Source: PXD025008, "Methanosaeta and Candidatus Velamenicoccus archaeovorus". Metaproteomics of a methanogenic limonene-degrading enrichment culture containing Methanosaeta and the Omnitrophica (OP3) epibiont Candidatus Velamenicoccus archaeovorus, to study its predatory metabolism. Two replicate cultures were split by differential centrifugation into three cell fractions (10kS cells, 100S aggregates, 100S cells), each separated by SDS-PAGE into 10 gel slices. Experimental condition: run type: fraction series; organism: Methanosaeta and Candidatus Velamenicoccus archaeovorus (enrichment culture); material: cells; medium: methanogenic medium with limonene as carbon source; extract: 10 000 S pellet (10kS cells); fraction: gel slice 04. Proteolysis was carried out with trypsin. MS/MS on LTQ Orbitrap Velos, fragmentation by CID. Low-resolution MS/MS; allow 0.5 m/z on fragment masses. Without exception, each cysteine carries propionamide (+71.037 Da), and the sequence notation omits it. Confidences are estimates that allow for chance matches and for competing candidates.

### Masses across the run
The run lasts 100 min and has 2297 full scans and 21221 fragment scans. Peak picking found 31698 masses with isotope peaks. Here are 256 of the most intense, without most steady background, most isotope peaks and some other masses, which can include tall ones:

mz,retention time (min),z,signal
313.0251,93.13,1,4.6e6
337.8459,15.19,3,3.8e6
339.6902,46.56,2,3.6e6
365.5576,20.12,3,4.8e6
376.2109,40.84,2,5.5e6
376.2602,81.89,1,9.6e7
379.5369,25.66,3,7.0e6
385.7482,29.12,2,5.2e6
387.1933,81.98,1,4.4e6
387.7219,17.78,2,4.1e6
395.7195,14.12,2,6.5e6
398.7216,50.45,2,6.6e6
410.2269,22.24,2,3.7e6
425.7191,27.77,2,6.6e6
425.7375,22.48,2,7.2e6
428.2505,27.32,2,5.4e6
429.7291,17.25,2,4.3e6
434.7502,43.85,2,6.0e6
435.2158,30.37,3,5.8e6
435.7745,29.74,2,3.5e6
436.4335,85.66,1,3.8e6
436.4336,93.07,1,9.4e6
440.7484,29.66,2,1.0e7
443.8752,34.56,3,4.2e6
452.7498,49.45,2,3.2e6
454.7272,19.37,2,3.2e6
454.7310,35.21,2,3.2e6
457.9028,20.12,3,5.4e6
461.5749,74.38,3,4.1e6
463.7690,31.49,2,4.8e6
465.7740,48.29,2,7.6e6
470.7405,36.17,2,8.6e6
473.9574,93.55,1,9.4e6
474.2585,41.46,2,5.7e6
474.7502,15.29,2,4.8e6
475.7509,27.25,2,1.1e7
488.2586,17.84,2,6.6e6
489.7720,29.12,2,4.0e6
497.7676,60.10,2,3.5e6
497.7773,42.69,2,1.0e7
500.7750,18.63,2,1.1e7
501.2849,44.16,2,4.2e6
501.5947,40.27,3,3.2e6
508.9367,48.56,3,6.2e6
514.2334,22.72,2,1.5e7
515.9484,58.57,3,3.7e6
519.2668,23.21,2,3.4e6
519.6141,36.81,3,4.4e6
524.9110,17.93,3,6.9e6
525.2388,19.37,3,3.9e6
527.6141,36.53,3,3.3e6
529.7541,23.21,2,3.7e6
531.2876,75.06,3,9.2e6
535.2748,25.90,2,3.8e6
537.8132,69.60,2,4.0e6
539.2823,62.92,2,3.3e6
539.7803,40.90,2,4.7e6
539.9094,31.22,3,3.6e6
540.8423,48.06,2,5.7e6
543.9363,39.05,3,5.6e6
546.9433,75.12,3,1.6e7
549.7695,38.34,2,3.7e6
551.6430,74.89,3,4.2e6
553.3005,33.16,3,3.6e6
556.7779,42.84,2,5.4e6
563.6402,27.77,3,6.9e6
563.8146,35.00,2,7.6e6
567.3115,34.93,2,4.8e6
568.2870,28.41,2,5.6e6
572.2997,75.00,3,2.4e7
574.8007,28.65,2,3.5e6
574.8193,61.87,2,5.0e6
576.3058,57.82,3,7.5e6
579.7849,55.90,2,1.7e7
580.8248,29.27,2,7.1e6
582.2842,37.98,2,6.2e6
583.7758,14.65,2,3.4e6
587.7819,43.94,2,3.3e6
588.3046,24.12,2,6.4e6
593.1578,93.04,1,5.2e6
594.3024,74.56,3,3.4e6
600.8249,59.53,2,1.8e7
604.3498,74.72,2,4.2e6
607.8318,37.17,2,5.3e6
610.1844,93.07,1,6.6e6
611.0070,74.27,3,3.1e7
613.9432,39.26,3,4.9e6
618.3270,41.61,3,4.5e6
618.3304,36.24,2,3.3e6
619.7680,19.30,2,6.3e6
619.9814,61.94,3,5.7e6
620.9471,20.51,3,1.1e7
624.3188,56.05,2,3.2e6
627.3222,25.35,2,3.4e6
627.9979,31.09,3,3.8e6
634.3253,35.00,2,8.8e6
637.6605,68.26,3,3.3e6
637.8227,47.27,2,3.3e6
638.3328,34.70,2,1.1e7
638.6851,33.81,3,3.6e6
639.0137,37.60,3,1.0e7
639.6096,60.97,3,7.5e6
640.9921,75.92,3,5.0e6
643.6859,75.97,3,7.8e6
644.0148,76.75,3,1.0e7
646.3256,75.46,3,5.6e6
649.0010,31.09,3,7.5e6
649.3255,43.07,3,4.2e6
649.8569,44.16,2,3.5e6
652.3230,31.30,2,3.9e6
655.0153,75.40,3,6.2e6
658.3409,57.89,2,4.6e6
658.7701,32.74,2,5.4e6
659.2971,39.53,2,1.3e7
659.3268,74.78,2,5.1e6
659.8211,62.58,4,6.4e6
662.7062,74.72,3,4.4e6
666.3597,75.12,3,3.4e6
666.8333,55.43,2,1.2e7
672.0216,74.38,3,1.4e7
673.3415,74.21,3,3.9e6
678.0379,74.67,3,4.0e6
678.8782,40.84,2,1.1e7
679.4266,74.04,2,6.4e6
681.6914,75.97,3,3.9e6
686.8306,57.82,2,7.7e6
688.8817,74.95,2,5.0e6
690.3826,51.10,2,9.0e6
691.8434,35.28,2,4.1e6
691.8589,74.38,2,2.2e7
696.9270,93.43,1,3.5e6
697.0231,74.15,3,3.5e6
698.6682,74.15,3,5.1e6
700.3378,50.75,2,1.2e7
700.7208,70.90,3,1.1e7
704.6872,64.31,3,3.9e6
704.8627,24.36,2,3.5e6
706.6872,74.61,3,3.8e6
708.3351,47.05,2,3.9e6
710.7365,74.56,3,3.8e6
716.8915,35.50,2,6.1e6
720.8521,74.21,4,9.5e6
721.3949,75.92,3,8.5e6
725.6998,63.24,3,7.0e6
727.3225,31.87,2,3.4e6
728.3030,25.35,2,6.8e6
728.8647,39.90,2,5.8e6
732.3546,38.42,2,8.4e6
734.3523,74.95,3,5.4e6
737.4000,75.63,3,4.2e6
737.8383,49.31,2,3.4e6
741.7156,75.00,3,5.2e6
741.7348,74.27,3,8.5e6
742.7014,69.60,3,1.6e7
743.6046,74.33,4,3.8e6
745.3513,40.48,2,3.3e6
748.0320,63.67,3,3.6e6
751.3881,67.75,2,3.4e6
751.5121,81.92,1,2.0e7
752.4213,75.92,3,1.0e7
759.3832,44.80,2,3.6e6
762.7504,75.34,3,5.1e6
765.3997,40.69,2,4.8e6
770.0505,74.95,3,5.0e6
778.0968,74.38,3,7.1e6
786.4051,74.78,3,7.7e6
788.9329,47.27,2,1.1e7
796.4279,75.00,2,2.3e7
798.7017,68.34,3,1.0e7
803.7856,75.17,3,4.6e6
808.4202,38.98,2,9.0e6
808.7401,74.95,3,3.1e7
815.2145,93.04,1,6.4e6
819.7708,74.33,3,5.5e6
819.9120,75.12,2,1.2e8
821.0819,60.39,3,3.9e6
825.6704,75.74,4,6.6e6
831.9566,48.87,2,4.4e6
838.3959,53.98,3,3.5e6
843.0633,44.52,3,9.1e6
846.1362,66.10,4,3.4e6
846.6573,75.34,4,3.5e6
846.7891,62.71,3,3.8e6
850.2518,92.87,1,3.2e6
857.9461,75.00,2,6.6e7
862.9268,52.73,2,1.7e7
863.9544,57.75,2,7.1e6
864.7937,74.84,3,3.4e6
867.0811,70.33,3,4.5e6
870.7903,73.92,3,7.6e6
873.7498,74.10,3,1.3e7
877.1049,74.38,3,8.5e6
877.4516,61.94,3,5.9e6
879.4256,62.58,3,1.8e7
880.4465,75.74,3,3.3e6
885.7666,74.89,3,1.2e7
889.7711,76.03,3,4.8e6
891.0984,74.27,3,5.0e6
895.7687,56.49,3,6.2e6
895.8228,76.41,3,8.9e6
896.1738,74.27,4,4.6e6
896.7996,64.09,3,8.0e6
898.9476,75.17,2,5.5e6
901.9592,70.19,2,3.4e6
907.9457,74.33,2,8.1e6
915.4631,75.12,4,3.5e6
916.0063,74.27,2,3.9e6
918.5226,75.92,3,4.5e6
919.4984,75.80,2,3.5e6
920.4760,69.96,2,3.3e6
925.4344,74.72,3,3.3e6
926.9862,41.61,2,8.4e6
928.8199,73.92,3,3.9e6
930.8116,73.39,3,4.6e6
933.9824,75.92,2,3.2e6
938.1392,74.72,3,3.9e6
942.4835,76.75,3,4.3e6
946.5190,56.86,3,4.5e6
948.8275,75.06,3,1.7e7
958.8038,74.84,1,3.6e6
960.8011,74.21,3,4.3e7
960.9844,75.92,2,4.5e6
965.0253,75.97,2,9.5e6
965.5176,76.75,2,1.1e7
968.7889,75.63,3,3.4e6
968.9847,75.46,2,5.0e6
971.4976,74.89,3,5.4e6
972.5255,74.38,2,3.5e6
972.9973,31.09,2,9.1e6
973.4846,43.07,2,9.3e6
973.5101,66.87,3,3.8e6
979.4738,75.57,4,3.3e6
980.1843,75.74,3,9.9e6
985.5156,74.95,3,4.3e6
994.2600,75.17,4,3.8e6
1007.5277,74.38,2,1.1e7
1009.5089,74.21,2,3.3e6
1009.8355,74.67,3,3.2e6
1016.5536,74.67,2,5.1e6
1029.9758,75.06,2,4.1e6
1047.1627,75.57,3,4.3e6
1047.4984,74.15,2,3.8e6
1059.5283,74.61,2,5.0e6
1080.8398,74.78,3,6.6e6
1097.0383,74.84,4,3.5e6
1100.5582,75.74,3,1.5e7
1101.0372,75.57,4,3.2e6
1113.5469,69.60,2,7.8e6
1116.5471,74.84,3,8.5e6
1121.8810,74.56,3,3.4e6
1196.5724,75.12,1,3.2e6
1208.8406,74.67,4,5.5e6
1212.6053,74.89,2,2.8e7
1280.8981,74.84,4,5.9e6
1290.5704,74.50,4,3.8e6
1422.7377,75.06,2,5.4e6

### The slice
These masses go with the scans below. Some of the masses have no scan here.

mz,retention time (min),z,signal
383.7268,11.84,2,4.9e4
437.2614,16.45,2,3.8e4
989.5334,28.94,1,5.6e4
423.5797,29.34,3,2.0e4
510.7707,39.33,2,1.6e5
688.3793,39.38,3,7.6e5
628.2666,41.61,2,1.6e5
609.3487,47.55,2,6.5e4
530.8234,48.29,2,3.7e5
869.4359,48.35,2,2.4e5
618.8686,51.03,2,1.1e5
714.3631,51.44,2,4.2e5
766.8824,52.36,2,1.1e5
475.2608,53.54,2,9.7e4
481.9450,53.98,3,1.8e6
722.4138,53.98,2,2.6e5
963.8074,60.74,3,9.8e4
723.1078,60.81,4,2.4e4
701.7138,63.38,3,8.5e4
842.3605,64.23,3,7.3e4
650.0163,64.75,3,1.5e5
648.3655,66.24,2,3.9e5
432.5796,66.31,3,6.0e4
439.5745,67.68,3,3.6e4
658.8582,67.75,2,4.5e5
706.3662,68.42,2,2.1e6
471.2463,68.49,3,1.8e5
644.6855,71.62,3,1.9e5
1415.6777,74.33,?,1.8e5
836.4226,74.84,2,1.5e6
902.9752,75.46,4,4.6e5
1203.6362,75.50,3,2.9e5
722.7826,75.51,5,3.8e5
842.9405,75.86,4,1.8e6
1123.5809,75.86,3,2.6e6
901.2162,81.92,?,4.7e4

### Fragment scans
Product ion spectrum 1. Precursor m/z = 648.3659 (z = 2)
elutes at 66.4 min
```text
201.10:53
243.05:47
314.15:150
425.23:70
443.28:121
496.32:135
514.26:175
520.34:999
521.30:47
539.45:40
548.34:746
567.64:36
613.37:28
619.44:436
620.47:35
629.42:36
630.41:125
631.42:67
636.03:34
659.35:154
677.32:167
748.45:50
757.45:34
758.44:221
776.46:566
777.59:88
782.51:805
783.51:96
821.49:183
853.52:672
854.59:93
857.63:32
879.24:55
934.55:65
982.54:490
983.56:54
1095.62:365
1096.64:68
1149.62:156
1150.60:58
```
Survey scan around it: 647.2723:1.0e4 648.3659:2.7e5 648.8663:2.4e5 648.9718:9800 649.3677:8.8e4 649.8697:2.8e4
Fragment ions:
m/z 201.10: b2
m/z 314.15: b3
m/z 425.23: b4-H2O
m/z 443.28: b4
m/z 496.32: b5-H2O
m/z 514.26: b5
m/z 520.34: y4
m/z 521.30: y4 M+1
m/z 539.45: y9-H2O 2+
m/z 548.34: y9 2+
m/z 619.44: y5
m/z 620.47: y5 M+1
m/z 659.35: b6-H2O
m/z 677.32: b6
m/z 748.45: a7
m/z 758.44: b7-H2O
m/z 776.46: b7
m/z 777.59: b7 M+1
m/z 782.51: y6
m/z 783.51: y6 M+1
m/z 853.52: y7
m/z 854.59: y7 M+1
m/z 982.54: y8
m/z 983.56: y8 M+1
m/z 1095.62: y9
m/z 1096.64: y9 M+1
m/z 1149.62: b10
m/z 1150.60: b10 M+1
Candidate: SILEAYVPYLK
Confidence in the match: high

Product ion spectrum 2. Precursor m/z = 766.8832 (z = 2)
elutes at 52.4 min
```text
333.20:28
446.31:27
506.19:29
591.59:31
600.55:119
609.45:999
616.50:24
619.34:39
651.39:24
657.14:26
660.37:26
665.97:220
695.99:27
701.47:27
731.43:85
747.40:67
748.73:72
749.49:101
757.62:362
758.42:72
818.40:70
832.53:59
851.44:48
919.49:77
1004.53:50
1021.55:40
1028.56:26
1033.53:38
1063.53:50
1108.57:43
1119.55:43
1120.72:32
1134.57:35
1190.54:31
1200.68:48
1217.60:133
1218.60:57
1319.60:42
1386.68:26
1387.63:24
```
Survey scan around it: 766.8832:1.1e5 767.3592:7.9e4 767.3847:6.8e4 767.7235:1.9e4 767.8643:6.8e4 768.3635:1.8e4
Fragment ions:
m/z 333.20: y2
m/z 446.31: y3
m/z 600.55: y11-H2O 2+
m/z 609.45: y11 2+
m/z 616.50: y5
m/z 665.97: y12 2+
m/z 701.47: b7
m/z 731.43: y6
m/z 757.62: p-H2O 2+
m/z 832.53: y7
m/z 919.49: y8
m/z 1033.53: y9
m/z 1217.60: y11
m/z 1218.60: y11 M+1
m/z 1386.68: b13
m/z 1387.63: b13 M+1
Candidate: SDLPSNSTN(deam)GLLWK
Confidence in the match: high

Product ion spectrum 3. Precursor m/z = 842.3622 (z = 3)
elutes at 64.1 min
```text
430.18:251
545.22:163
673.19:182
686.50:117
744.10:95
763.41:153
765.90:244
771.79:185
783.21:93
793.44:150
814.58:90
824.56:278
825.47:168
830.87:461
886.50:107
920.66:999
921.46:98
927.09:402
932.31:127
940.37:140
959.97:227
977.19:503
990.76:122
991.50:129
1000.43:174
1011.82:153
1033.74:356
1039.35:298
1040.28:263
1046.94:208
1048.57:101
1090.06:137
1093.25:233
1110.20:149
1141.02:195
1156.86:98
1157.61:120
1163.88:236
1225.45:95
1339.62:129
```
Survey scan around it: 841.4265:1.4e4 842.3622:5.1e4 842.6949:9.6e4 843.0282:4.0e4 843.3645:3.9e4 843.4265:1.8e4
Fragment ions:
m/z 430.18: y4
m/z 545.22: y5
m/z 673.19: y6
m/z 686.50: y12 2+
m/z 744.10: y13 2+
m/z 763.41: b13 2+
m/z 793.44: y14 2+
m/z 886.50: y8
m/z 927.09: b16 2+
m/z 940.37: b8
m/z 959.97: y17 2+
m/z 990.76: b17 2+
m/z 1000.43: y9
m/z 1039.35: b9
m/z 1048.57: b18 2+
m/z 1090.06: y19 2+
m/z 1225.45: b11
m/z 1339.62: b12
Candidate: CDGPYDAFVDANWNNVQDPGEK
Confidence in the match: high

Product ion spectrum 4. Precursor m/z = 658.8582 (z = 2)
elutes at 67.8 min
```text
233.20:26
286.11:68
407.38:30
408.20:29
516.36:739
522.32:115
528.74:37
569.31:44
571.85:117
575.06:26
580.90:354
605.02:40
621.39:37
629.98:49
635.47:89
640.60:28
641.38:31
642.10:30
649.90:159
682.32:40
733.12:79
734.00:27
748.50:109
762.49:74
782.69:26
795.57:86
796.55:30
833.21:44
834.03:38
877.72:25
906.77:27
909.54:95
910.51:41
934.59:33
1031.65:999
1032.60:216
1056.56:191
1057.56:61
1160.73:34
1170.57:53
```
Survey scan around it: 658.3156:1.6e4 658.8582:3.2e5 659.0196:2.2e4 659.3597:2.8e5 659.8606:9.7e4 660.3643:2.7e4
Fragment ions:
m/z 286.11: b3
m/z 407.38: y3
m/z 516.36: y9 2+
m/z 522.32: y4
m/z 569.31: b6
m/z 571.85: y10-H2O 2+
m/z 580.90: y10 2+
m/z 621.39: y11-H2O 2+
m/z 635.47: y5
m/z 649.90: p-H2O 2+
m/z 682.32: b7
m/z 748.50: y6
m/z 795.57: b8
m/z 796.55: b8 M+1
m/z 910.51: b9
m/z 934.59: y8
m/z 1031.65: y9
m/z 1032.60: y9 M+1
m/z 1057.56: b10
m/z 1160.73: y10
m/z 1170.57: b11
Candidate: GVEPGELIDFIK
Confidence in the match: high

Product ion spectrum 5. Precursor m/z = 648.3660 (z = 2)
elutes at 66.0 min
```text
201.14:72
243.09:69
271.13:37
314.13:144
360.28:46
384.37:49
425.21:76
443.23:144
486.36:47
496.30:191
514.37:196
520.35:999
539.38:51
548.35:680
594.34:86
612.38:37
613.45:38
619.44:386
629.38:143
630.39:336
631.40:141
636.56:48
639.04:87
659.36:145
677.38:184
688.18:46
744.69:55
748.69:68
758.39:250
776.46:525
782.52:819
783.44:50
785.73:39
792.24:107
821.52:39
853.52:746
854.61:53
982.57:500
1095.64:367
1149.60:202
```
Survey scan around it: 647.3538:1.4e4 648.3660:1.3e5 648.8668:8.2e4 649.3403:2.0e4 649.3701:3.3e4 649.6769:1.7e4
The same precursor as scan 1 and at about the same time. Shared peaks include scan 1's b10, y4, y5, y6, y7, y8, y9 and y9 2+.
Fragment ions:
m/z 201.14: b2
m/z 314.13: b3
m/z 425.21: b4-H2O
m/z 443.23: b4
m/z 486.36: a5
m/z 496.30: b5-H2O
m/z 514.37: b5
m/z 520.35: y4
m/z 539.38: y9-H2O 2+
m/z 548.35: y9 2+
m/z 619.44: y5
m/z 659.36: b6-H2O
m/z 677.38: b6
m/z 758.39: b7-H2O
m/z 776.46: b7
m/z 782.52: y6
m/z 783.44: y6 M+1
m/z 853.52: y7
m/z 854.61: y7 M+1
m/z 982.57: y8
m/z 1095.64: y9
m/z 1149.60: b10
Candidate: SILEAYVPYLK
Confidence in the match: high

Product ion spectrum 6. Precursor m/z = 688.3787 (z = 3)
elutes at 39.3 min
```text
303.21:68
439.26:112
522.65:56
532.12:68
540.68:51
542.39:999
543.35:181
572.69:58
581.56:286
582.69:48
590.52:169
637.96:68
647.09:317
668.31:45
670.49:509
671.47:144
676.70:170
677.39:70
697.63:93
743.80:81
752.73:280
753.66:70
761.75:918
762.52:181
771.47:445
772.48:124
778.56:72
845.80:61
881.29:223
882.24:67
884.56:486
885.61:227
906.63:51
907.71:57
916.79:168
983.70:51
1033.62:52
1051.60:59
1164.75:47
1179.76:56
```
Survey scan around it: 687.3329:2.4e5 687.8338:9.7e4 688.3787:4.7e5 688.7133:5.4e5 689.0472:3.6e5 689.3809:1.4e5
Fragment ions:
m/z 303.21: y3
m/z 439.26: b5
m/z 542.39: y6
m/z 543.35: y6 M+1
m/z 581.56: b13-H2O 2+
m/z 590.52: b13 2+
m/z 637.96: b14-H2O 2+
m/z 647.09: b14 2+
m/z 670.49: y7
m/z 671.47: y7 M+1
m/z 697.63: b15 2+
m/z 752.73: b16-H2O 2+
m/z 761.75: b16 2+
m/z 771.47: y8
m/z 772.48: y8 M+1
m/z 845.80: b18 2+
m/z 881.29: b19 2+
m/z 884.56: y9
m/z 885.61: y9 M+1
m/z 906.63: b10
m/z 907.71: b20-H2O 2+
m/z 916.79: b20 2+
m/z 983.70: y10
m/z 1179.76: b13
Candidate: KPAAAPAEAVSSVITQPAAAGR
Confidence in the match: fairly high

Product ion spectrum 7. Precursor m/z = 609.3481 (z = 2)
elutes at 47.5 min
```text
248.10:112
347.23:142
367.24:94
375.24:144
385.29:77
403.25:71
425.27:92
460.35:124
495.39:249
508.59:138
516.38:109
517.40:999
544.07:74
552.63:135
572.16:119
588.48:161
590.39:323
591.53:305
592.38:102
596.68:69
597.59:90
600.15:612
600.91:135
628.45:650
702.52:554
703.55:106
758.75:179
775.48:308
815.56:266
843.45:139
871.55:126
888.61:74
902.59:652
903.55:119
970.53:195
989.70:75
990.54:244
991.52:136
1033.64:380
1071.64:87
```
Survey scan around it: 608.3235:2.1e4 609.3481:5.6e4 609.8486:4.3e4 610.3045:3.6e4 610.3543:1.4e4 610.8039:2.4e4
Fragment ions:
m/z 248.10: y2
m/z 347.23: y3
m/z 375.24: a4
m/z 385.29: b4-H2O
m/z 403.25: b4
m/z 460.35: y4
m/z 516.38: b5
m/z 517.40: y9 2+
m/z 544.07: y10-H2O 2+
m/z 588.48: y5
m/z 600.15: p-H2O 2+
m/z 702.52: y6
m/z 703.55: y6 M+1
m/z 815.56: y7
m/z 871.55: b8
m/z 902.59: y8
m/z 903.55: y8 M+1
m/z 970.53: b9
m/z 1033.64: y9
m/z 1071.64: b10
Candidate: LAMSLNQIVTK
Confidence in the match: high

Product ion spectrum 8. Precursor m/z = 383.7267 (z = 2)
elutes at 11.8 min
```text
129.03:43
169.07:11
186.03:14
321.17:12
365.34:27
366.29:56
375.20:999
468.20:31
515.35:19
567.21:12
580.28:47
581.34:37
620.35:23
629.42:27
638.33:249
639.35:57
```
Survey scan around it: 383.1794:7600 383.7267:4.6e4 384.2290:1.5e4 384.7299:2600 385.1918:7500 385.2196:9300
Fragment ions:
m/z 129.03: y1-H2O
m/z 169.07: b2-NH3
m/z 321.17: y3
m/z 375.20: p-H2O 2+
m/z 468.20: y4
m/z 515.35: b5-H2O
m/z 638.33: y6
m/z 639.35: y6 M+1
Candidate: KGIFSSK
Confidence in the match: high

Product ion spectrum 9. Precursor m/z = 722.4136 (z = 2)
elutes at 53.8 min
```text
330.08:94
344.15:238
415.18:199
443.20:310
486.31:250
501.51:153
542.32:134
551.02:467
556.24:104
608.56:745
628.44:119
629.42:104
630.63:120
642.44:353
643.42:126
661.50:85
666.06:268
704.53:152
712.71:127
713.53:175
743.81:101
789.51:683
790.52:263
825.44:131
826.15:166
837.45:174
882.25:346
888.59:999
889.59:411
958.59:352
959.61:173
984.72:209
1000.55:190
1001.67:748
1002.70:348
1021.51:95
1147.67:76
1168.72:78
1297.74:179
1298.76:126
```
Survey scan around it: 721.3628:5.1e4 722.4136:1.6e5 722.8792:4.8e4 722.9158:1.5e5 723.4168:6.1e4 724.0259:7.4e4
Fragment ions:
m/z 344.15: b3
m/z 415.18: a4
m/z 443.20: b4
m/z 486.31: y4
m/z 501.51: y8 2+
m/z 551.02: y9 2+
m/z 556.24: b5
m/z 608.56: y10 2+
m/z 642.44: y5
m/z 643.42: y5 M+1
m/z 666.06: y11 2+
m/z 713.53: p-H2O 2+
m/z 789.51: y6
m/z 790.52: y6 M+1
m/z 888.59: y7
m/z 889.59: y7 M+1
m/z 958.59: b8
m/z 959.61: b8 M+1
m/z 984.72: y8-NH3
m/z 1001.67: y8
m/z 1002.70: y8 M+1
m/z 1168.72: b10
m/z 1297.74: b11
m/z 1298.76: b11 M+1
Candidate: IDDVIVFRPLEK
Confidence in the match: high

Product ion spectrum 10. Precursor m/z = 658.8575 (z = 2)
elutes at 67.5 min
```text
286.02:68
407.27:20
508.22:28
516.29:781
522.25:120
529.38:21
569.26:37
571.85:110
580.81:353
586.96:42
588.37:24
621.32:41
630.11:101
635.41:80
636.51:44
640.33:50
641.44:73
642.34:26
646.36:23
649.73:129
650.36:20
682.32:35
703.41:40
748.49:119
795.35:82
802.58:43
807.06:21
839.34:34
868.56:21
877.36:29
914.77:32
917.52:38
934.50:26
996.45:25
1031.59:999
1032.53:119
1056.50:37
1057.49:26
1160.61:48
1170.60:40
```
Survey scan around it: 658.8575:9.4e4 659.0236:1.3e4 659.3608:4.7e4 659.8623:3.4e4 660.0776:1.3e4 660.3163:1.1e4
The same precursor as scan 4 and at about the same time. Shared peaks include scan 4's y4, y5, y6, y8, y9, y9 2+, y10 and y10 2+.
Fragment ions:
m/z 286.02: b3
m/z 407.27: y3
m/z 516.29: y9 2+
m/z 522.25: y4
m/z 569.26: b6
m/z 571.85: y10-H2O 2+
m/z 580.81: y10 2+
m/z 630.11: y11 2+
m/z 635.41: y5
m/z 649.73: p-H2O 2+
m/z 682.32: b7
m/z 748.49: y6
m/z 795.35: b8
m/z 917.52: y8-NH3
m/z 934.50: y8
m/z 1031.59: y9
m/z 1032.53: y9 M+1
m/z 1057.49: b10
m/z 1160.61: y10
m/z 1170.60: b11
Candidate: GVEPGELIDFIK
Confidence in the match: high

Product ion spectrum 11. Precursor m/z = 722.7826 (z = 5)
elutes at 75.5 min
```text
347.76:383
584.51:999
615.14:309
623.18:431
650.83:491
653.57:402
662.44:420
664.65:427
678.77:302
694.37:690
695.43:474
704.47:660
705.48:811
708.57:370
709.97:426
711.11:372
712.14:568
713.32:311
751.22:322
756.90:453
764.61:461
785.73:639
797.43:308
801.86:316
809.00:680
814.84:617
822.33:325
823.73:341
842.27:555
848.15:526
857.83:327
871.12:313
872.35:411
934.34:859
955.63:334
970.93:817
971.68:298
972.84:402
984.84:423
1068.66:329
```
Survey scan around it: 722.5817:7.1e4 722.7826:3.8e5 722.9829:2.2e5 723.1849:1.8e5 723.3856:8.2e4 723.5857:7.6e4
Fragment ions:
m/z 694.37: y6
m/z 872.35: b18 2+
m/z 955.63: b10
m/z 984.84: y17 2+
m/z 1068.66: b11
Candidate: IPVGGLTLFGIVSSVSNTPSLIEVN(deam)KYEPDYGSR
Confidence in the match: low
Alternative assignments: IPVGGLTLFGIVSSVSNTPSLIEVNKYEPDYGSR picked at isotope +1 (low)
The 1 Da shift has two readings: isotope or deamidation.

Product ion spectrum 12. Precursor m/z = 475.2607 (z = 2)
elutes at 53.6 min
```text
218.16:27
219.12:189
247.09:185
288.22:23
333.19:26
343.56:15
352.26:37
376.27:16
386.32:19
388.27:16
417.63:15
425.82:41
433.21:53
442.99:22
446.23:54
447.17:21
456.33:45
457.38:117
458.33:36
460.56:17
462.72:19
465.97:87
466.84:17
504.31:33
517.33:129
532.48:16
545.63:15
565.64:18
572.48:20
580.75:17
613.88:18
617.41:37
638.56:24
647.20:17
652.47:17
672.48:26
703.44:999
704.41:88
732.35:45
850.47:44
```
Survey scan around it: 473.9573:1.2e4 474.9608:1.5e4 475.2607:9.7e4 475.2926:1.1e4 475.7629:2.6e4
Fragment ions:
m/z 218.16: y2
m/z 219.12: a2
m/z 247.09: b2
m/z 333.19: y3
m/z 352.26: y6 2+
m/z 425.82: y7 2+
m/z 433.21: b3
m/z 446.23: y4
m/z 447.17: y4 M+1
m/z 465.97: p-H2O 2+
m/z 504.31: b4
m/z 517.33: y5
m/z 617.41: b5
m/z 703.44: y6
m/z 704.41: y6 M+1
m/z 732.35: b6
m/z 850.47: y7
Candidate: VFWALDAK
Confidence in the match: high

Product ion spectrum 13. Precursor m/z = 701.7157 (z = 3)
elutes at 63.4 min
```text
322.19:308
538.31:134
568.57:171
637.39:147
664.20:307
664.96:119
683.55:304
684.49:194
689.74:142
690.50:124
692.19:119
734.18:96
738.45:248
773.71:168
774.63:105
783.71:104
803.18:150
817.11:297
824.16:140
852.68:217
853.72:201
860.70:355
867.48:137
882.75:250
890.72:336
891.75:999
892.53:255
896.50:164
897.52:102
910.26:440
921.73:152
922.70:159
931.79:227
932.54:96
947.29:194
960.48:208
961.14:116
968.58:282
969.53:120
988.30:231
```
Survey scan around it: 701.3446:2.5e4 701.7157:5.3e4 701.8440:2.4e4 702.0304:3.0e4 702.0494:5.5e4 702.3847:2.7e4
Fragment ions: nothing assigned
Candidate: no peptide assigned

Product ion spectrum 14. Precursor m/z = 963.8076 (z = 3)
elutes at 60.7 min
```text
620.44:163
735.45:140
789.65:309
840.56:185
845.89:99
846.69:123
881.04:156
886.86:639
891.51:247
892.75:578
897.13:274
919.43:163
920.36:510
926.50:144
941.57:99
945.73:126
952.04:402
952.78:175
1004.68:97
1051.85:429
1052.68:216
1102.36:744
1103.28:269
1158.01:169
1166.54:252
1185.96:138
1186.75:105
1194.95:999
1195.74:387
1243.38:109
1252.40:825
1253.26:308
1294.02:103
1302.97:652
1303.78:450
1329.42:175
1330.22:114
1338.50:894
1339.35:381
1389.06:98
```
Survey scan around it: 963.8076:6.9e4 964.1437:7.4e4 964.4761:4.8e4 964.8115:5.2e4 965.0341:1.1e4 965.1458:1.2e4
Fragment ions:
m/z 620.44: y6
m/z 735.45: y7
m/z 789.65: y15 2+
m/z 845.89: y16 2+
m/z 891.51: y9
m/z 892.75: y25 3+
m/z 919.43: y17 2+
m/z 926.50: y26 3+
m/z 1004.68: y10
m/z 1051.85: y19 2+
m/z 1102.36: y20 2+
m/z 1166.54: y21 2+
m/z 1194.95: y22 2+
m/z 1243.38: y23-H2O 2+
m/z 1252.40: y23 2+
m/z 1302.97: y24 2+
m/z 1329.42: y25-H2O 2+
m/z 1338.50: y25 2+
m/z 1389.06: y26 2+
Candidate: LTATDGQTYTFITDNDKIGVDLGTSSR
Confidence in the match: high

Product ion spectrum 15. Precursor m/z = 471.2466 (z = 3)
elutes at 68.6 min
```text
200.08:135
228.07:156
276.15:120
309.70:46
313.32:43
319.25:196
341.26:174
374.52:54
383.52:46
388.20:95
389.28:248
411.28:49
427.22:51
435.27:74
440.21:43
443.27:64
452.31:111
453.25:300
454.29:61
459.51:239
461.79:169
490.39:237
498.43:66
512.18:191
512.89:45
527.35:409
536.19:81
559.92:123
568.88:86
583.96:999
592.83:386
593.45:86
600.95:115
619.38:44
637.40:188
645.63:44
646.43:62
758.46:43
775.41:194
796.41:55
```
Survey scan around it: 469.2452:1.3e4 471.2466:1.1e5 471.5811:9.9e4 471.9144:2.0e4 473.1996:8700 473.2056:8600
Fragment ions:
m/z 200.08: a2
m/z 228.07: b2
m/z 276.15: y2
m/z 313.32: a3
m/z 319.25: y5 2+
m/z 341.26: b3
m/z 388.20: b7 2+
m/z 389.28: y3
m/z 411.28: b4-NH3
m/z 440.21: y7-H2O 2+
m/z 461.79: b8 2+
m/z 490.39: y4
m/z 512.18: b9 2+
m/z 527.35: y9-H2O 2+
m/z 536.19: y9 2+
m/z 559.92: b10-H2O 2+
m/z 568.88: b10 2+
m/z 583.96: y10-H2O 2+
m/z 592.83: y10 2+
m/z 637.40: y5
m/z 646.43: b6
m/z 758.46: b7-NH3
m/z 775.41: b7
Candidate: NLISSMEFTLTR
Confidence in the match: high

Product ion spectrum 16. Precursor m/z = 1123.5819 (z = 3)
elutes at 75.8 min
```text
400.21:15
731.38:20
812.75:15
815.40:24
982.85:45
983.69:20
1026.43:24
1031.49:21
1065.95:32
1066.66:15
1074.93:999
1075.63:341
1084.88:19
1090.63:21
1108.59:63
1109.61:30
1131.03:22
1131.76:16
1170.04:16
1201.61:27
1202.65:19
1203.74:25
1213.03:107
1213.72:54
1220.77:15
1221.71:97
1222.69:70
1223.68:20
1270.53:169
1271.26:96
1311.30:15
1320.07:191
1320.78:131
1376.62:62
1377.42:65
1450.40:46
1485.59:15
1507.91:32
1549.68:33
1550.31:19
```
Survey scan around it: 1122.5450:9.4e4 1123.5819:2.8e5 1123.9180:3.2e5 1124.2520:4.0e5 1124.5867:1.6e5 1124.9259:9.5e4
Fragment ions:
m/z 815.40: y7
m/z 982.85: y18 2+
m/z 1031.49: y9
m/z 1074.93: y20 2+
m/z 1075.63: b19-H2O 2+
m/z 1090.63: b9-H2O
m/z 1108.59: b9
m/z 1109.61: b9 M+1
m/z 1131.03: y21 2+
m/z 1201.61: y11
m/z 1202.65: y11 M+1
m/z 1213.03: y22 2+
m/z 1221.71: b10
m/z 1222.69: b10 M+1
m/z 1270.53: y23 2+
m/z 1320.07: y24 2+
m/z 1377.42: b25 2+
Candidate: ELLDFIVDYLPSPLERPAVAVTDAQTDQPR
Confidence in the match: high

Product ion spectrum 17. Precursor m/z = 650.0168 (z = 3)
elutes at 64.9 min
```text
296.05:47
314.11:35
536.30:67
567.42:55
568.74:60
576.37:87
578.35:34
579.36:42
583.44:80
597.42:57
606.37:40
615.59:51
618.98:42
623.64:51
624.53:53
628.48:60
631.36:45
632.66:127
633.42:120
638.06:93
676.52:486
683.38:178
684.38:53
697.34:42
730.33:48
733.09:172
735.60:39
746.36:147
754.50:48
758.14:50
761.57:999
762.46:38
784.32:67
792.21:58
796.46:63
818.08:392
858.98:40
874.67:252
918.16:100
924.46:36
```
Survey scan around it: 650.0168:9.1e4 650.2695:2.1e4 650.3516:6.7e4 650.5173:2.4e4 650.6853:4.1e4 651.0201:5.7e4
Fragment ions:
m/z 314.11: b3
m/z 578.35: y9 2+
m/z 579.36: b6-H2O
m/z 583.44: y15 3+
m/z 597.42: b6
m/z 631.36: y5-H2O
m/z 676.52: y11 2+
m/z 733.09: y12 2+
m/z 746.36: y6
m/z 761.57: y13 2+
m/z 818.08: y14 2+
m/z 874.67: y15 2+
m/z 918.16: y16 2+
Candidate: ISLLGIPVM(ox)YVPSYSHR
Confidence in the match: high

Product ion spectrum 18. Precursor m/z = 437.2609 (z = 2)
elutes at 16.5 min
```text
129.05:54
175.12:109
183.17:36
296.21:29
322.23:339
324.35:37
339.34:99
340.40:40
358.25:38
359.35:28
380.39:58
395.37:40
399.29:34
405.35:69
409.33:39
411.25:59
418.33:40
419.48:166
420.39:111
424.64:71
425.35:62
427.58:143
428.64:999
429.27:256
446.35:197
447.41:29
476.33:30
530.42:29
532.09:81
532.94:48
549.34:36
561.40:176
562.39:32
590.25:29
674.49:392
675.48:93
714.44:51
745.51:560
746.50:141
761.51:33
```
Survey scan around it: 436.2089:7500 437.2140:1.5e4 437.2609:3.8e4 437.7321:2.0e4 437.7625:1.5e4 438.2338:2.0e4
Fragment ions:
m/z 175.12: y1
m/z 183.17: b2-NH3
m/z 296.21: b3-NH3
m/z 359.35: y3
m/z 411.25: b4-NH3
m/z 428.64: p-H2O 2+
m/z 446.35: y4
m/z 447.41: y4 M+1
m/z 561.40: y5
m/z 562.39: y5 M+1
m/z 674.49: y6
m/z 675.48: y6 M+1
m/z 745.51: y7
m/z 746.50: y7 M+1
Candidate: KALDSIAR
Confidence in the match: high

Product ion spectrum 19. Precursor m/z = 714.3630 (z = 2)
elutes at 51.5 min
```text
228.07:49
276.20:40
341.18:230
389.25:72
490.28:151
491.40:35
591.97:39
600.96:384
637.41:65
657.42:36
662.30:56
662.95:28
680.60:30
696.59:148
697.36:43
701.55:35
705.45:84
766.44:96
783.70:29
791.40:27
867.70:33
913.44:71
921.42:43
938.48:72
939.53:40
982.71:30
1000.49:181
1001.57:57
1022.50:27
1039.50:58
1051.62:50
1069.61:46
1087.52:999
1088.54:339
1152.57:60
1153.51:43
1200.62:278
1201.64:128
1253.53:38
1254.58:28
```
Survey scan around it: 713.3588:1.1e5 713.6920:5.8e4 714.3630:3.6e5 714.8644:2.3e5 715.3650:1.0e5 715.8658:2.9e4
Relative to scan 15, the neutral mass is about 15.99 Da heavier. The peaks in common include that scan's b2, b3, y2, y3, y4 and y5. Moved by the same mass, divided by the ion's charge: that scan's b6 to 662.30, b7 to 791.40, y10 2+ to 600.96.
Fragment ions:
m/z 228.07: b2
m/z 276.20: y2
m/z 341.18: b3
m/z 389.25: y3
m/z 490.28: y4
m/z 491.40: y4 M+1
m/z 600.96: y10 2+
m/z 637.41: y5
m/z 657.42: y11 2+
m/z 662.30: b6
m/z 705.45: p-H2O 2+
m/z 766.44: y6
m/z 791.40: b7
m/z 913.44: y7
m/z 921.42: b8-NH3
m/z 938.48: b8
m/z 939.53: b8 M+1
m/z 1000.49: y8
m/z 1001.57: y8 M+1
m/z 1022.50: b9-NH3
m/z 1039.50: b9
m/z 1069.61: y9-H2O
m/z 1087.52: y9
m/z 1088.54: y9 M+1
m/z 1152.57: b10
m/z 1153.51: b10 M+1
m/z 1200.62: y10
m/z 1201.64: y10 M+1
m/z 1253.53: b11
m/z 1254.58: b11 M+1
Candidate: NLISSM(ox)EFTLTR
Confidence in the match: high

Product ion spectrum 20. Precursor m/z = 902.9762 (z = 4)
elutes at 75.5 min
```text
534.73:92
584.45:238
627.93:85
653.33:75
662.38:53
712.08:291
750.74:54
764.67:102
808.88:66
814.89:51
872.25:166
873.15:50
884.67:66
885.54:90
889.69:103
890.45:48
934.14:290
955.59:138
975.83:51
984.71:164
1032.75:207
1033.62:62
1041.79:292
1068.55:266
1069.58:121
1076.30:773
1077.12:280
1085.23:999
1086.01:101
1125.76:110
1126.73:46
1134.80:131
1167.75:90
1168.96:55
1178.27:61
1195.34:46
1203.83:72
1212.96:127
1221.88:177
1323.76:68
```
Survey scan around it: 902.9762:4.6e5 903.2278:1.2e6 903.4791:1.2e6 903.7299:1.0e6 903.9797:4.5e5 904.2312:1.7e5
Fragment ions:
m/z 584.45: b12 2+
m/z 627.93: b13 2+
m/z 764.67: b16 2+
m/z 814.89: y22 3+
m/z 872.25: b18 2+
m/z 885.54: y15 2+ or y24 3+
m/z 934.14: y16 2+
m/z 955.59: b10
m/z 984.71: y17 2+
m/z 1032.75: y18-H2O 2+
m/z 1041.79: y18 2+
m/z 1068.55: b11
m/z 1069.58: b11 M+1
m/z 1085.23: y19 2+
m/z 1125.76: y20-H2O 2+
m/z 1134.80: y20 2+
m/z 1167.75: b12
m/z 1178.27: y21 2+
m/z 1221.88: y22 2+
m/z 1323.76: b14-H2O
Candidate: IPVGGLTLFGIVSSVSNTPSLIEVNKYEPDYGSR
Confidence in the match: fairly high

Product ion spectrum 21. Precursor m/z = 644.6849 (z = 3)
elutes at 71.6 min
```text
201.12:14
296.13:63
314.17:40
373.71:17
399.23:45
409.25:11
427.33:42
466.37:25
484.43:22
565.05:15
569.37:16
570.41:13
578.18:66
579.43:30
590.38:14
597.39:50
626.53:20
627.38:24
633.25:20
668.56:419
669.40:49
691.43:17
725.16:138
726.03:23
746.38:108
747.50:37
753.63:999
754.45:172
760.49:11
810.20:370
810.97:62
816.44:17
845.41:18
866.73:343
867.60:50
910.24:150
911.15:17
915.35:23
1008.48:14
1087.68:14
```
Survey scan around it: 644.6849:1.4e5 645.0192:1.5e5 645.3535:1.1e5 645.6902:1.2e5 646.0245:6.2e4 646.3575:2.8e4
Relative to scan 17, the neutral mass is about 16.00 Da lighter. Recurring here: that scan's b3, b6 and y6. Moved by the same mass, divided by the ion's charge: that scan's y11 2+ to 668.56, y12 2+ to 725.16, y13 2+ to 753.63, y14 2+ to 810.20, y15 2+ to 866.73.
Fragment ions:
m/z 201.12: b2
m/z 296.13: b3-H2O
m/z 314.17: b3
m/z 399.23: y3
m/z 427.33: b4
m/z 466.37: b5-H2O
m/z 484.43: b5
m/z 578.18: y15 3+
m/z 579.43: b6-H2O
m/z 597.39: b6
m/z 668.56: y11 2+
m/z 725.16: y12 2+
m/z 746.38: y6
m/z 747.50: y6 M+1
m/z 753.63: y13 2+
m/z 810.20: y14 2+
m/z 845.41: y7
m/z 866.73: y15 2+
m/z 910.24: y16 2+
m/z 1008.48: y8
m/z 1087.68: b10
Candidate: ISLLGIPVMYVPSYSHR
Confidence in the match: high

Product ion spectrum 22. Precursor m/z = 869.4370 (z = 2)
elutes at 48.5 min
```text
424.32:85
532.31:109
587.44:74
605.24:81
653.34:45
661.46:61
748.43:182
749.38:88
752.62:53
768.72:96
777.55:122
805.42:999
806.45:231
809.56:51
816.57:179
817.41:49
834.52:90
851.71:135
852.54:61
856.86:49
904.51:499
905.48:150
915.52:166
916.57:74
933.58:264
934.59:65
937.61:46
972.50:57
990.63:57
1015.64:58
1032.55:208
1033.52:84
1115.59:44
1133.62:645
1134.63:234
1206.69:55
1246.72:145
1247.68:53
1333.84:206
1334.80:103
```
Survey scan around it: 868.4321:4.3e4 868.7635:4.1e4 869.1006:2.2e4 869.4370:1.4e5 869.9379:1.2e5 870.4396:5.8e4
Fragment ions: nothing assigned
Candidate: unknown

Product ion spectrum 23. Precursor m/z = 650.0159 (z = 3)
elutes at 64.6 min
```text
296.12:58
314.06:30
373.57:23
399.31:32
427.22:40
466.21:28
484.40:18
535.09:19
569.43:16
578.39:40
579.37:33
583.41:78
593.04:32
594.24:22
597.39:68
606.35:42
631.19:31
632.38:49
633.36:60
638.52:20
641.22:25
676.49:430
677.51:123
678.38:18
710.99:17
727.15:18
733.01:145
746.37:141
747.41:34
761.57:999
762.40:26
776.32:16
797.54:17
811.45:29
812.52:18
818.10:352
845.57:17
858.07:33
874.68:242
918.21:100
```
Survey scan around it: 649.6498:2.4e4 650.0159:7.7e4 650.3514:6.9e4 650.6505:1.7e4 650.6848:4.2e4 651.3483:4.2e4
The same precursor as scan 17 and at about the same time. Shared peaks include scan 17's y6, y9 2+, y11 2+, y12 2+, y13 2+, y14 2+, y15 2+ and y16 2+.
Fragment ions:
m/z 296.12: b3-H2O
m/z 314.06: b3
m/z 427.22: b4
m/z 466.21: b5-H2O
m/z 578.39: y9 2+
m/z 597.39: b6
m/z 676.49: y11 2+
m/z 733.01: y12 2+
m/z 746.37: y6
m/z 747.41: y6 M+1
m/z 761.57: y13 2+
m/z 818.10: y14 2+
m/z 874.68: y15 2+
m/z 918.21: y16 2+
Candidate: ISLLGIPVM(ox)YVPSYSHR
Confidence in the match: high

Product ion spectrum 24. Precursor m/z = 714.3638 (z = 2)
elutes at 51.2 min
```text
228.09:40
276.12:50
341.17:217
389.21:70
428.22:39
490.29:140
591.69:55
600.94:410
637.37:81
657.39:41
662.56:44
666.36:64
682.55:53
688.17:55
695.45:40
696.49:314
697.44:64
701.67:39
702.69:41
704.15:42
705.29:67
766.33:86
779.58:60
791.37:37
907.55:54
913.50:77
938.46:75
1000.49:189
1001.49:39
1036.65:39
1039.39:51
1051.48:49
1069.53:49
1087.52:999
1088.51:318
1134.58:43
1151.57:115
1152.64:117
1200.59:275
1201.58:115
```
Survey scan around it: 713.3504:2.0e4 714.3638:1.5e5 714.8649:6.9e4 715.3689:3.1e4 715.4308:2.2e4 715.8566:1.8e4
Same precursor as scan 19 and at about the same time. Shared peaks include that scan's y5, y6, y7, y8, y9, y10, y10 2+ and y11 2+.
Fragment ions:
m/z 228.09: b2
m/z 276.12: y2
m/z 341.17: b3
m/z 389.21: y3
m/z 428.22: b4
m/z 490.29: y4
m/z 600.94: y10 2+
m/z 637.37: y5
m/z 657.39: y11 2+
m/z 705.29: p-H2O 2+
m/z 766.33: y6
m/z 791.37: b7
m/z 913.50: y7
m/z 938.46: b8
m/z 1000.49: y8
m/z 1001.49: y8 M+1
m/z 1039.39: b9
m/z 1069.53: y9-H2O
m/z 1087.52: y9
m/z 1088.51: y9 M+1
m/z 1134.58: b10-H2O
m/z 1152.64: b10
m/z 1200.59: y10
m/z 1201.58: y10 M+1
Candidate: NLISSM(ox)EFTLTR
Confidence in the match: high

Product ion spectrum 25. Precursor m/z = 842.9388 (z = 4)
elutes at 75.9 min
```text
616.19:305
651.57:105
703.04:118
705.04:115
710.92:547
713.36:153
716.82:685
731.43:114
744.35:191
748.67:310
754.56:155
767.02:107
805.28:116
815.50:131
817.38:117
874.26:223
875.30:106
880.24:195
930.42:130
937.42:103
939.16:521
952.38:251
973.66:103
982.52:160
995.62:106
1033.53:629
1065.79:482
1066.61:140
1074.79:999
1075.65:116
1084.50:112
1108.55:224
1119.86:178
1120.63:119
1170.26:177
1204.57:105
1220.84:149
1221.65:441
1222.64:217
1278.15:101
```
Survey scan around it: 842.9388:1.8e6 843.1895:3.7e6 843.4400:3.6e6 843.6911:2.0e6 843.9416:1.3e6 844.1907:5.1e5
Same neutral mass as scan 16, at another charge and at about the same time. The peaks in common include scan 16's b9, b10, y7, y18 2+ and y20 2+.
Fragment ions:
m/z 616.19: y5
m/z 713.36: b6-H2O
m/z 716.82: y20 3+
m/z 731.43: b6
m/z 744.35: y6
m/z 754.56: y21 3+
m/z 815.50: y7
m/z 930.42: y8
m/z 973.66: y18-H2O 2+
m/z 982.52: y18 2+
m/z 1074.79: y20 2+
m/z 1084.50: b19 2+
m/z 1108.55: b9
m/z 1221.65: b10
m/z 1222.64: b10 M+1
m/z 1278.15: b23 2+
Candidate: ELLDFIVDYLPSPLERPAVAVTDAQTDQPR
Confidence in the match: fairly high

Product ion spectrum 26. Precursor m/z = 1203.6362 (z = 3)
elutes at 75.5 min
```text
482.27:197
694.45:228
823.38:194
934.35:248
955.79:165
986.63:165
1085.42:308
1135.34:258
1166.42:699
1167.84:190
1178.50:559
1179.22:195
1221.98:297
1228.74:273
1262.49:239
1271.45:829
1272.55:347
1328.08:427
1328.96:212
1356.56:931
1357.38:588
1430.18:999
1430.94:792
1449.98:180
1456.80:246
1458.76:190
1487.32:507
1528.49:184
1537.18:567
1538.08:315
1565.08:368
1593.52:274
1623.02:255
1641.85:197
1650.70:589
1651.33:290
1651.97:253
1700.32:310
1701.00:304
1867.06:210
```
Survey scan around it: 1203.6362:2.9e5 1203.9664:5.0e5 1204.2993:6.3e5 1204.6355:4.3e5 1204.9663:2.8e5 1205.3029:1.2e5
The same neutral mass as scan 20, at another charge and at about the same time. Shared peaks include that scan's b12, y16 2+, y19 2+, y21 2+ and y22 2+.
Fragment ions:
m/z 482.27: y4
m/z 694.45: y6
m/z 823.38: y7
m/z 934.35: y16 2+
m/z 986.63: y8
m/z 1085.42: y19 2+
m/z 1166.42: y33 3+
m/z 1167.84: b12
m/z 1178.50: y21 2+
m/z 1221.98: y22 2+
m/z 1228.74: y10
m/z 1262.49: y23-H2O 2+ or y23-NH3 2+
m/z 1271.45: y23 2+
m/z 1328.08: y24 2+
m/z 1356.56: y25 2+
m/z 1430.18: y26 2+
m/z 1456.80: y12
m/z 1458.76: b28 2+
m/z 1537.18: y28 2+
m/z 1593.52: y29 2+
m/z 1641.85: b17
m/z 1650.70: y31 2+
m/z 1700.32: y32 2+
m/z 1867.06: y16
Candidate: IPVGGLTLFGIVSSVSNTPSLIEVNKYEPDYGSR
Confidence in the match: high

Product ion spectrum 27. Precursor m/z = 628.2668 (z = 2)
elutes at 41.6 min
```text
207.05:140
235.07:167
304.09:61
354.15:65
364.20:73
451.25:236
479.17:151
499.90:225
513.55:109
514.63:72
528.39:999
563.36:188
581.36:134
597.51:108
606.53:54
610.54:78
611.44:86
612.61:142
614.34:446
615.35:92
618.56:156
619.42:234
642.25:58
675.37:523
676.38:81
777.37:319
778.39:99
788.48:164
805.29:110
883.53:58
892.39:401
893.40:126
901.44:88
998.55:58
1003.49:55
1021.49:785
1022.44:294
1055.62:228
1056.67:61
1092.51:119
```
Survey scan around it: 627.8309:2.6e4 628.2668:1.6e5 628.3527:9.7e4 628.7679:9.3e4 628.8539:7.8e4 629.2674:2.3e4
Fragment ions:
m/z 207.05: a2
m/z 235.07: b2
m/z 304.09: y2
m/z 364.20: b3
m/z 451.25: y3
m/z 479.17: b4
m/z 614.34: y4
m/z 615.35: y4 M+1
m/z 619.42: p-H2O 2+
m/z 642.25: b5
m/z 777.37: y5
m/z 778.39: y5 M+1
m/z 805.29: b6
m/z 892.39: y6
m/z 893.40: y6 M+1
m/z 1003.49: y7-H2O
m/z 1021.49: y7
m/z 1022.44: y7 M+1
m/z 1092.51: y8
Candidate: YAEDYYFER
Confidence in the match: high

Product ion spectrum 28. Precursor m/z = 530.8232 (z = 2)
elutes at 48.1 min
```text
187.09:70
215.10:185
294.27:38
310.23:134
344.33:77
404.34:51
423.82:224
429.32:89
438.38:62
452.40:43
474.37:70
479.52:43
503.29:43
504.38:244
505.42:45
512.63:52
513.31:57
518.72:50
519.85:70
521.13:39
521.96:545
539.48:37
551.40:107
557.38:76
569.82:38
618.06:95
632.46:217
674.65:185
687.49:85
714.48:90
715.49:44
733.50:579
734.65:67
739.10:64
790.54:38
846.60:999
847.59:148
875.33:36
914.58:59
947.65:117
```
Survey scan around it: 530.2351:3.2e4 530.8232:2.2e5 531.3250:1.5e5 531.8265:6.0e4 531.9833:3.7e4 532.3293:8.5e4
Fragment ions:
m/z 215.10: b2
m/z 294.27: y2
m/z 310.23: b3-H2O
m/z 423.82: y7 2+
m/z 429.32: b4
m/z 474.37: y8 2+
m/z 504.38: y4
m/z 505.42: y4 M+1
m/z 521.96: p-H2O 2+
m/z 539.48: b5-H2O
m/z 557.38: b5
m/z 632.46: y5
m/z 733.50: y6
m/z 734.65: y6 M+1
m/z 846.60: y7
m/z 847.59: y7 M+1
m/z 914.58: b8
m/z 947.65: y8
Candidate: ITITQPLFK
Confidence in the match: high

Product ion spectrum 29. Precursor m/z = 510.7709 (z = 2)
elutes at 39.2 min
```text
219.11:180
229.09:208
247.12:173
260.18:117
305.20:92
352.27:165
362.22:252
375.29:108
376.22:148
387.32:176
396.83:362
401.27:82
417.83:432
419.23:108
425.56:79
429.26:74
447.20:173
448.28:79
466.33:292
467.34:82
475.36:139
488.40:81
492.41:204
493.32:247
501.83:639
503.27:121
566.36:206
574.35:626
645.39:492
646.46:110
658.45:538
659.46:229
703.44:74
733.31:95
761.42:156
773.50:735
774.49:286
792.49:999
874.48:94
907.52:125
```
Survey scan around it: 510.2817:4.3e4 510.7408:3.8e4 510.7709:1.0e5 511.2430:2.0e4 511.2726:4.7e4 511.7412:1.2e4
Fragment ions:
m/z 229.09: b2
m/z 260.18: y2
m/z 375.29: y3
m/z 376.22: b3
m/z 396.83: y7 2+
m/z 419.23: a4
m/z 429.26: b4-H2O
m/z 447.20: b4
m/z 501.83: p-H2O 2+
m/z 503.27: y4
m/z 574.35: y5
m/z 645.39: y6
m/z 646.46: y6 M+1
m/z 761.42: b7
m/z 792.49: y7
m/z 874.48: b8
m/z 907.52: y8
Candidate: LDFAAQDIK
Confidence in the match: high

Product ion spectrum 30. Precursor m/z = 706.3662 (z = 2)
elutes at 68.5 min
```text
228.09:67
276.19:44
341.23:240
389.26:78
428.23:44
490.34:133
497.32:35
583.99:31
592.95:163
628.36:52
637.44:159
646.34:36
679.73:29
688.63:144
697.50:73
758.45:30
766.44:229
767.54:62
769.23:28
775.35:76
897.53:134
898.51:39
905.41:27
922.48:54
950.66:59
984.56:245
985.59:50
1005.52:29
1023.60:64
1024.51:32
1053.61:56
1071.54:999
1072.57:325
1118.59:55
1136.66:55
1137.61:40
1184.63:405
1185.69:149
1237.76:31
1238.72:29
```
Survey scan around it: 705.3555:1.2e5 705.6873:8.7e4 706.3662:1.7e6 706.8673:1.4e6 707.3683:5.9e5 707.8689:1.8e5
The same neutral mass as scan 15, at another charge and at about the same time. The peaks in common include scan 15's b3, b6, b7, y2, y3, y4, y5 and y10 2+.
Fragment ions:
m/z 228.09: b2
m/z 276.19: y2
m/z 341.23: b3
m/z 389.26: y3
m/z 428.23: b4
m/z 490.34: y4
m/z 497.32: b5-H2O
m/z 592.95: y10 2+
m/z 628.36: b6-H2O
m/z 637.44: y5
m/z 646.34: b6
m/z 697.50: p-H2O 2+
m/z 758.45: b7-NH3
m/z 766.44: y6
m/z 767.54: y6 M+1
m/z 775.35: b7
m/z 897.53: y7
m/z 898.51: y7 M+1
m/z 905.41: b8-NH3
m/z 922.48: b8
m/z 984.56: y8
m/z 985.59: y8 M+1
m/z 1005.52: b9-H2O
m/z 1023.60: b9
m/z 1024.51: b9 M+1
m/z 1053.61: y9-H2O
m/z 1071.54: y9
m/z 1072.57: y9 M+1
m/z 1118.59: b10-H2O
m/z 1136.66: b10
m/z 1137.61: b10 M+1
m/z 1184.63: y10
m/z 1185.69: y10 M+1
m/z 1237.76: b11
m/z 1238.72: b11 M+1
Candidate: NLISSMEFTLTR
Confidence in the match: high

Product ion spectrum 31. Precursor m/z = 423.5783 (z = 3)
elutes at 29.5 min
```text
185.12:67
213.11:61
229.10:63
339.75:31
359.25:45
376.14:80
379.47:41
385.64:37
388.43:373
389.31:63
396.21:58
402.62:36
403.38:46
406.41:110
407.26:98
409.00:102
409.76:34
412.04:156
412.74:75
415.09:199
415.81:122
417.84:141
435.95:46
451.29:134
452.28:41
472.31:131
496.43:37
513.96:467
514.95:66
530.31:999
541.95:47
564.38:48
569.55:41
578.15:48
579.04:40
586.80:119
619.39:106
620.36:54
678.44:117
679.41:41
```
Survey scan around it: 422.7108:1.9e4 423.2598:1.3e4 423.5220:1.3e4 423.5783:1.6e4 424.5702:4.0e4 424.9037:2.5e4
Fragment ions:
m/z 359.25: y3
m/z 417.84: p-H2O 3+
m/z 435.95: y7 2+
m/z 496.43: y4
m/z 513.96: y9 2+
Candidate: NKGVLNFHALR
Confidence in the match: low

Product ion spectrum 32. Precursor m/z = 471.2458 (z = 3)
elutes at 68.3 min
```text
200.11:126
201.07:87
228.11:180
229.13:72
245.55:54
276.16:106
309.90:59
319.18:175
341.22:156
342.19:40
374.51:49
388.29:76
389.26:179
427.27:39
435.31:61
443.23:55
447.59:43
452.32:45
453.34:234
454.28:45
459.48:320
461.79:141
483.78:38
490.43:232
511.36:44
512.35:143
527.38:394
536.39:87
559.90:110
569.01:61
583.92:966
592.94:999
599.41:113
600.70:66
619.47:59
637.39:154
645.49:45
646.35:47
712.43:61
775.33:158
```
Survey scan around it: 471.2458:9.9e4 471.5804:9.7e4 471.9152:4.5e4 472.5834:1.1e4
The same neutral mass as scan 30, in a different charge state and at about the same time. The peaks in common include scan 30's b3, b6, b7, y2, y3, y4, y5 and y10 2+.
Fragment ions:
m/z 200.11: a2
m/z 228.11: b2
m/z 276.16: y2
m/z 319.18: y5 2+
m/z 341.22: b3
m/z 388.29: b7 2+
m/z 389.26: y3
m/z 461.79: b8 2+
m/z 483.78: y8-H2O 2+
m/z 490.43: y4
m/z 512.35: b9 2+
m/z 527.38: y9-H2O 2+
m/z 536.39: y9 2+
m/z 559.90: b10-H2O 2+
m/z 569.01: b10 2+
m/z 583.92: y10-H2O 2+
m/z 592.94: y10 2+
m/z 637.39: y5
m/z 646.35: b6
m/z 775.33: b7
Candidate: NLISSMEFTLTR
Confidence in the match: high

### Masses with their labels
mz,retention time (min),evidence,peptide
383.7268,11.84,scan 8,KGIFSSK
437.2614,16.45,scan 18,KALDSIAR
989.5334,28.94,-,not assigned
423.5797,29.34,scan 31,NKGVLNFHALR (uncertain)
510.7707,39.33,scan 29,LDFAAQDIK
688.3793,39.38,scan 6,KPAAAPAEAVSSVITQPAAAGR
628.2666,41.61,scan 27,YAEDYYFER
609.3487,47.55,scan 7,LAMSLNQIVTK
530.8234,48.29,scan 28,ITITQPLFK
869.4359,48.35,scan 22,not assigned
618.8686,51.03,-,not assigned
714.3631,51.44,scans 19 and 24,NLISSM(ox)EFTLTR
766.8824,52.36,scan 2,SDLPSNSTN(deam)GLLWK
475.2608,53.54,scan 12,VFWALDAK
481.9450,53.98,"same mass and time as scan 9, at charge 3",IDDVIVFRPLEK
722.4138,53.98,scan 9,IDDVIVFRPLEK
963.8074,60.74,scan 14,LTATDGQTYTFITDNDKIGVDLGTSSR
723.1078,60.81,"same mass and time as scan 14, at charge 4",LTATDGQTYTFITDNDKIGVDLGTSSR
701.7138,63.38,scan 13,not assigned
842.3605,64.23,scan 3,CDGPYDAFVDANWNNVQDPGEK
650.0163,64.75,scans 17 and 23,ISLLGIPVM(ox)YVPSYSHR
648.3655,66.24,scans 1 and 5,SILEAYVPYLK
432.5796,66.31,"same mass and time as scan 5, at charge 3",SILEAYVPYLK
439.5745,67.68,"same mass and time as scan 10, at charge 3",GVEPGELIDFIK
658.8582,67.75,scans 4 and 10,GVEPGELIDFIK
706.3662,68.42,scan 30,NLISSMEFTLTR
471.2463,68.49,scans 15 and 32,NLISSMEFTLTR
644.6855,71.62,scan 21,ISLLGIPVMYVPSYSHR
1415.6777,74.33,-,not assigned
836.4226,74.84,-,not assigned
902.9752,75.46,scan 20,IPVGGLTLFGIVSSVSNTPSLIEVNKYEPDYGSR
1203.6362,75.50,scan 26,IPVGGLTLFGIVSSVSNTPSLIEVNKYEPDYGSR
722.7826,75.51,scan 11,IPVGGLTLFGIVSSVSNTPSLIEVN(deam)KYEPDYGSR (uncertain)
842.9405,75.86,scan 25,ELLDFIVDYLPSPLERPAVAVTDAQTDQPR
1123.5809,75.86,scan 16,ELLDFIVDYLPSPLERPAVAVTDAQTDQPR
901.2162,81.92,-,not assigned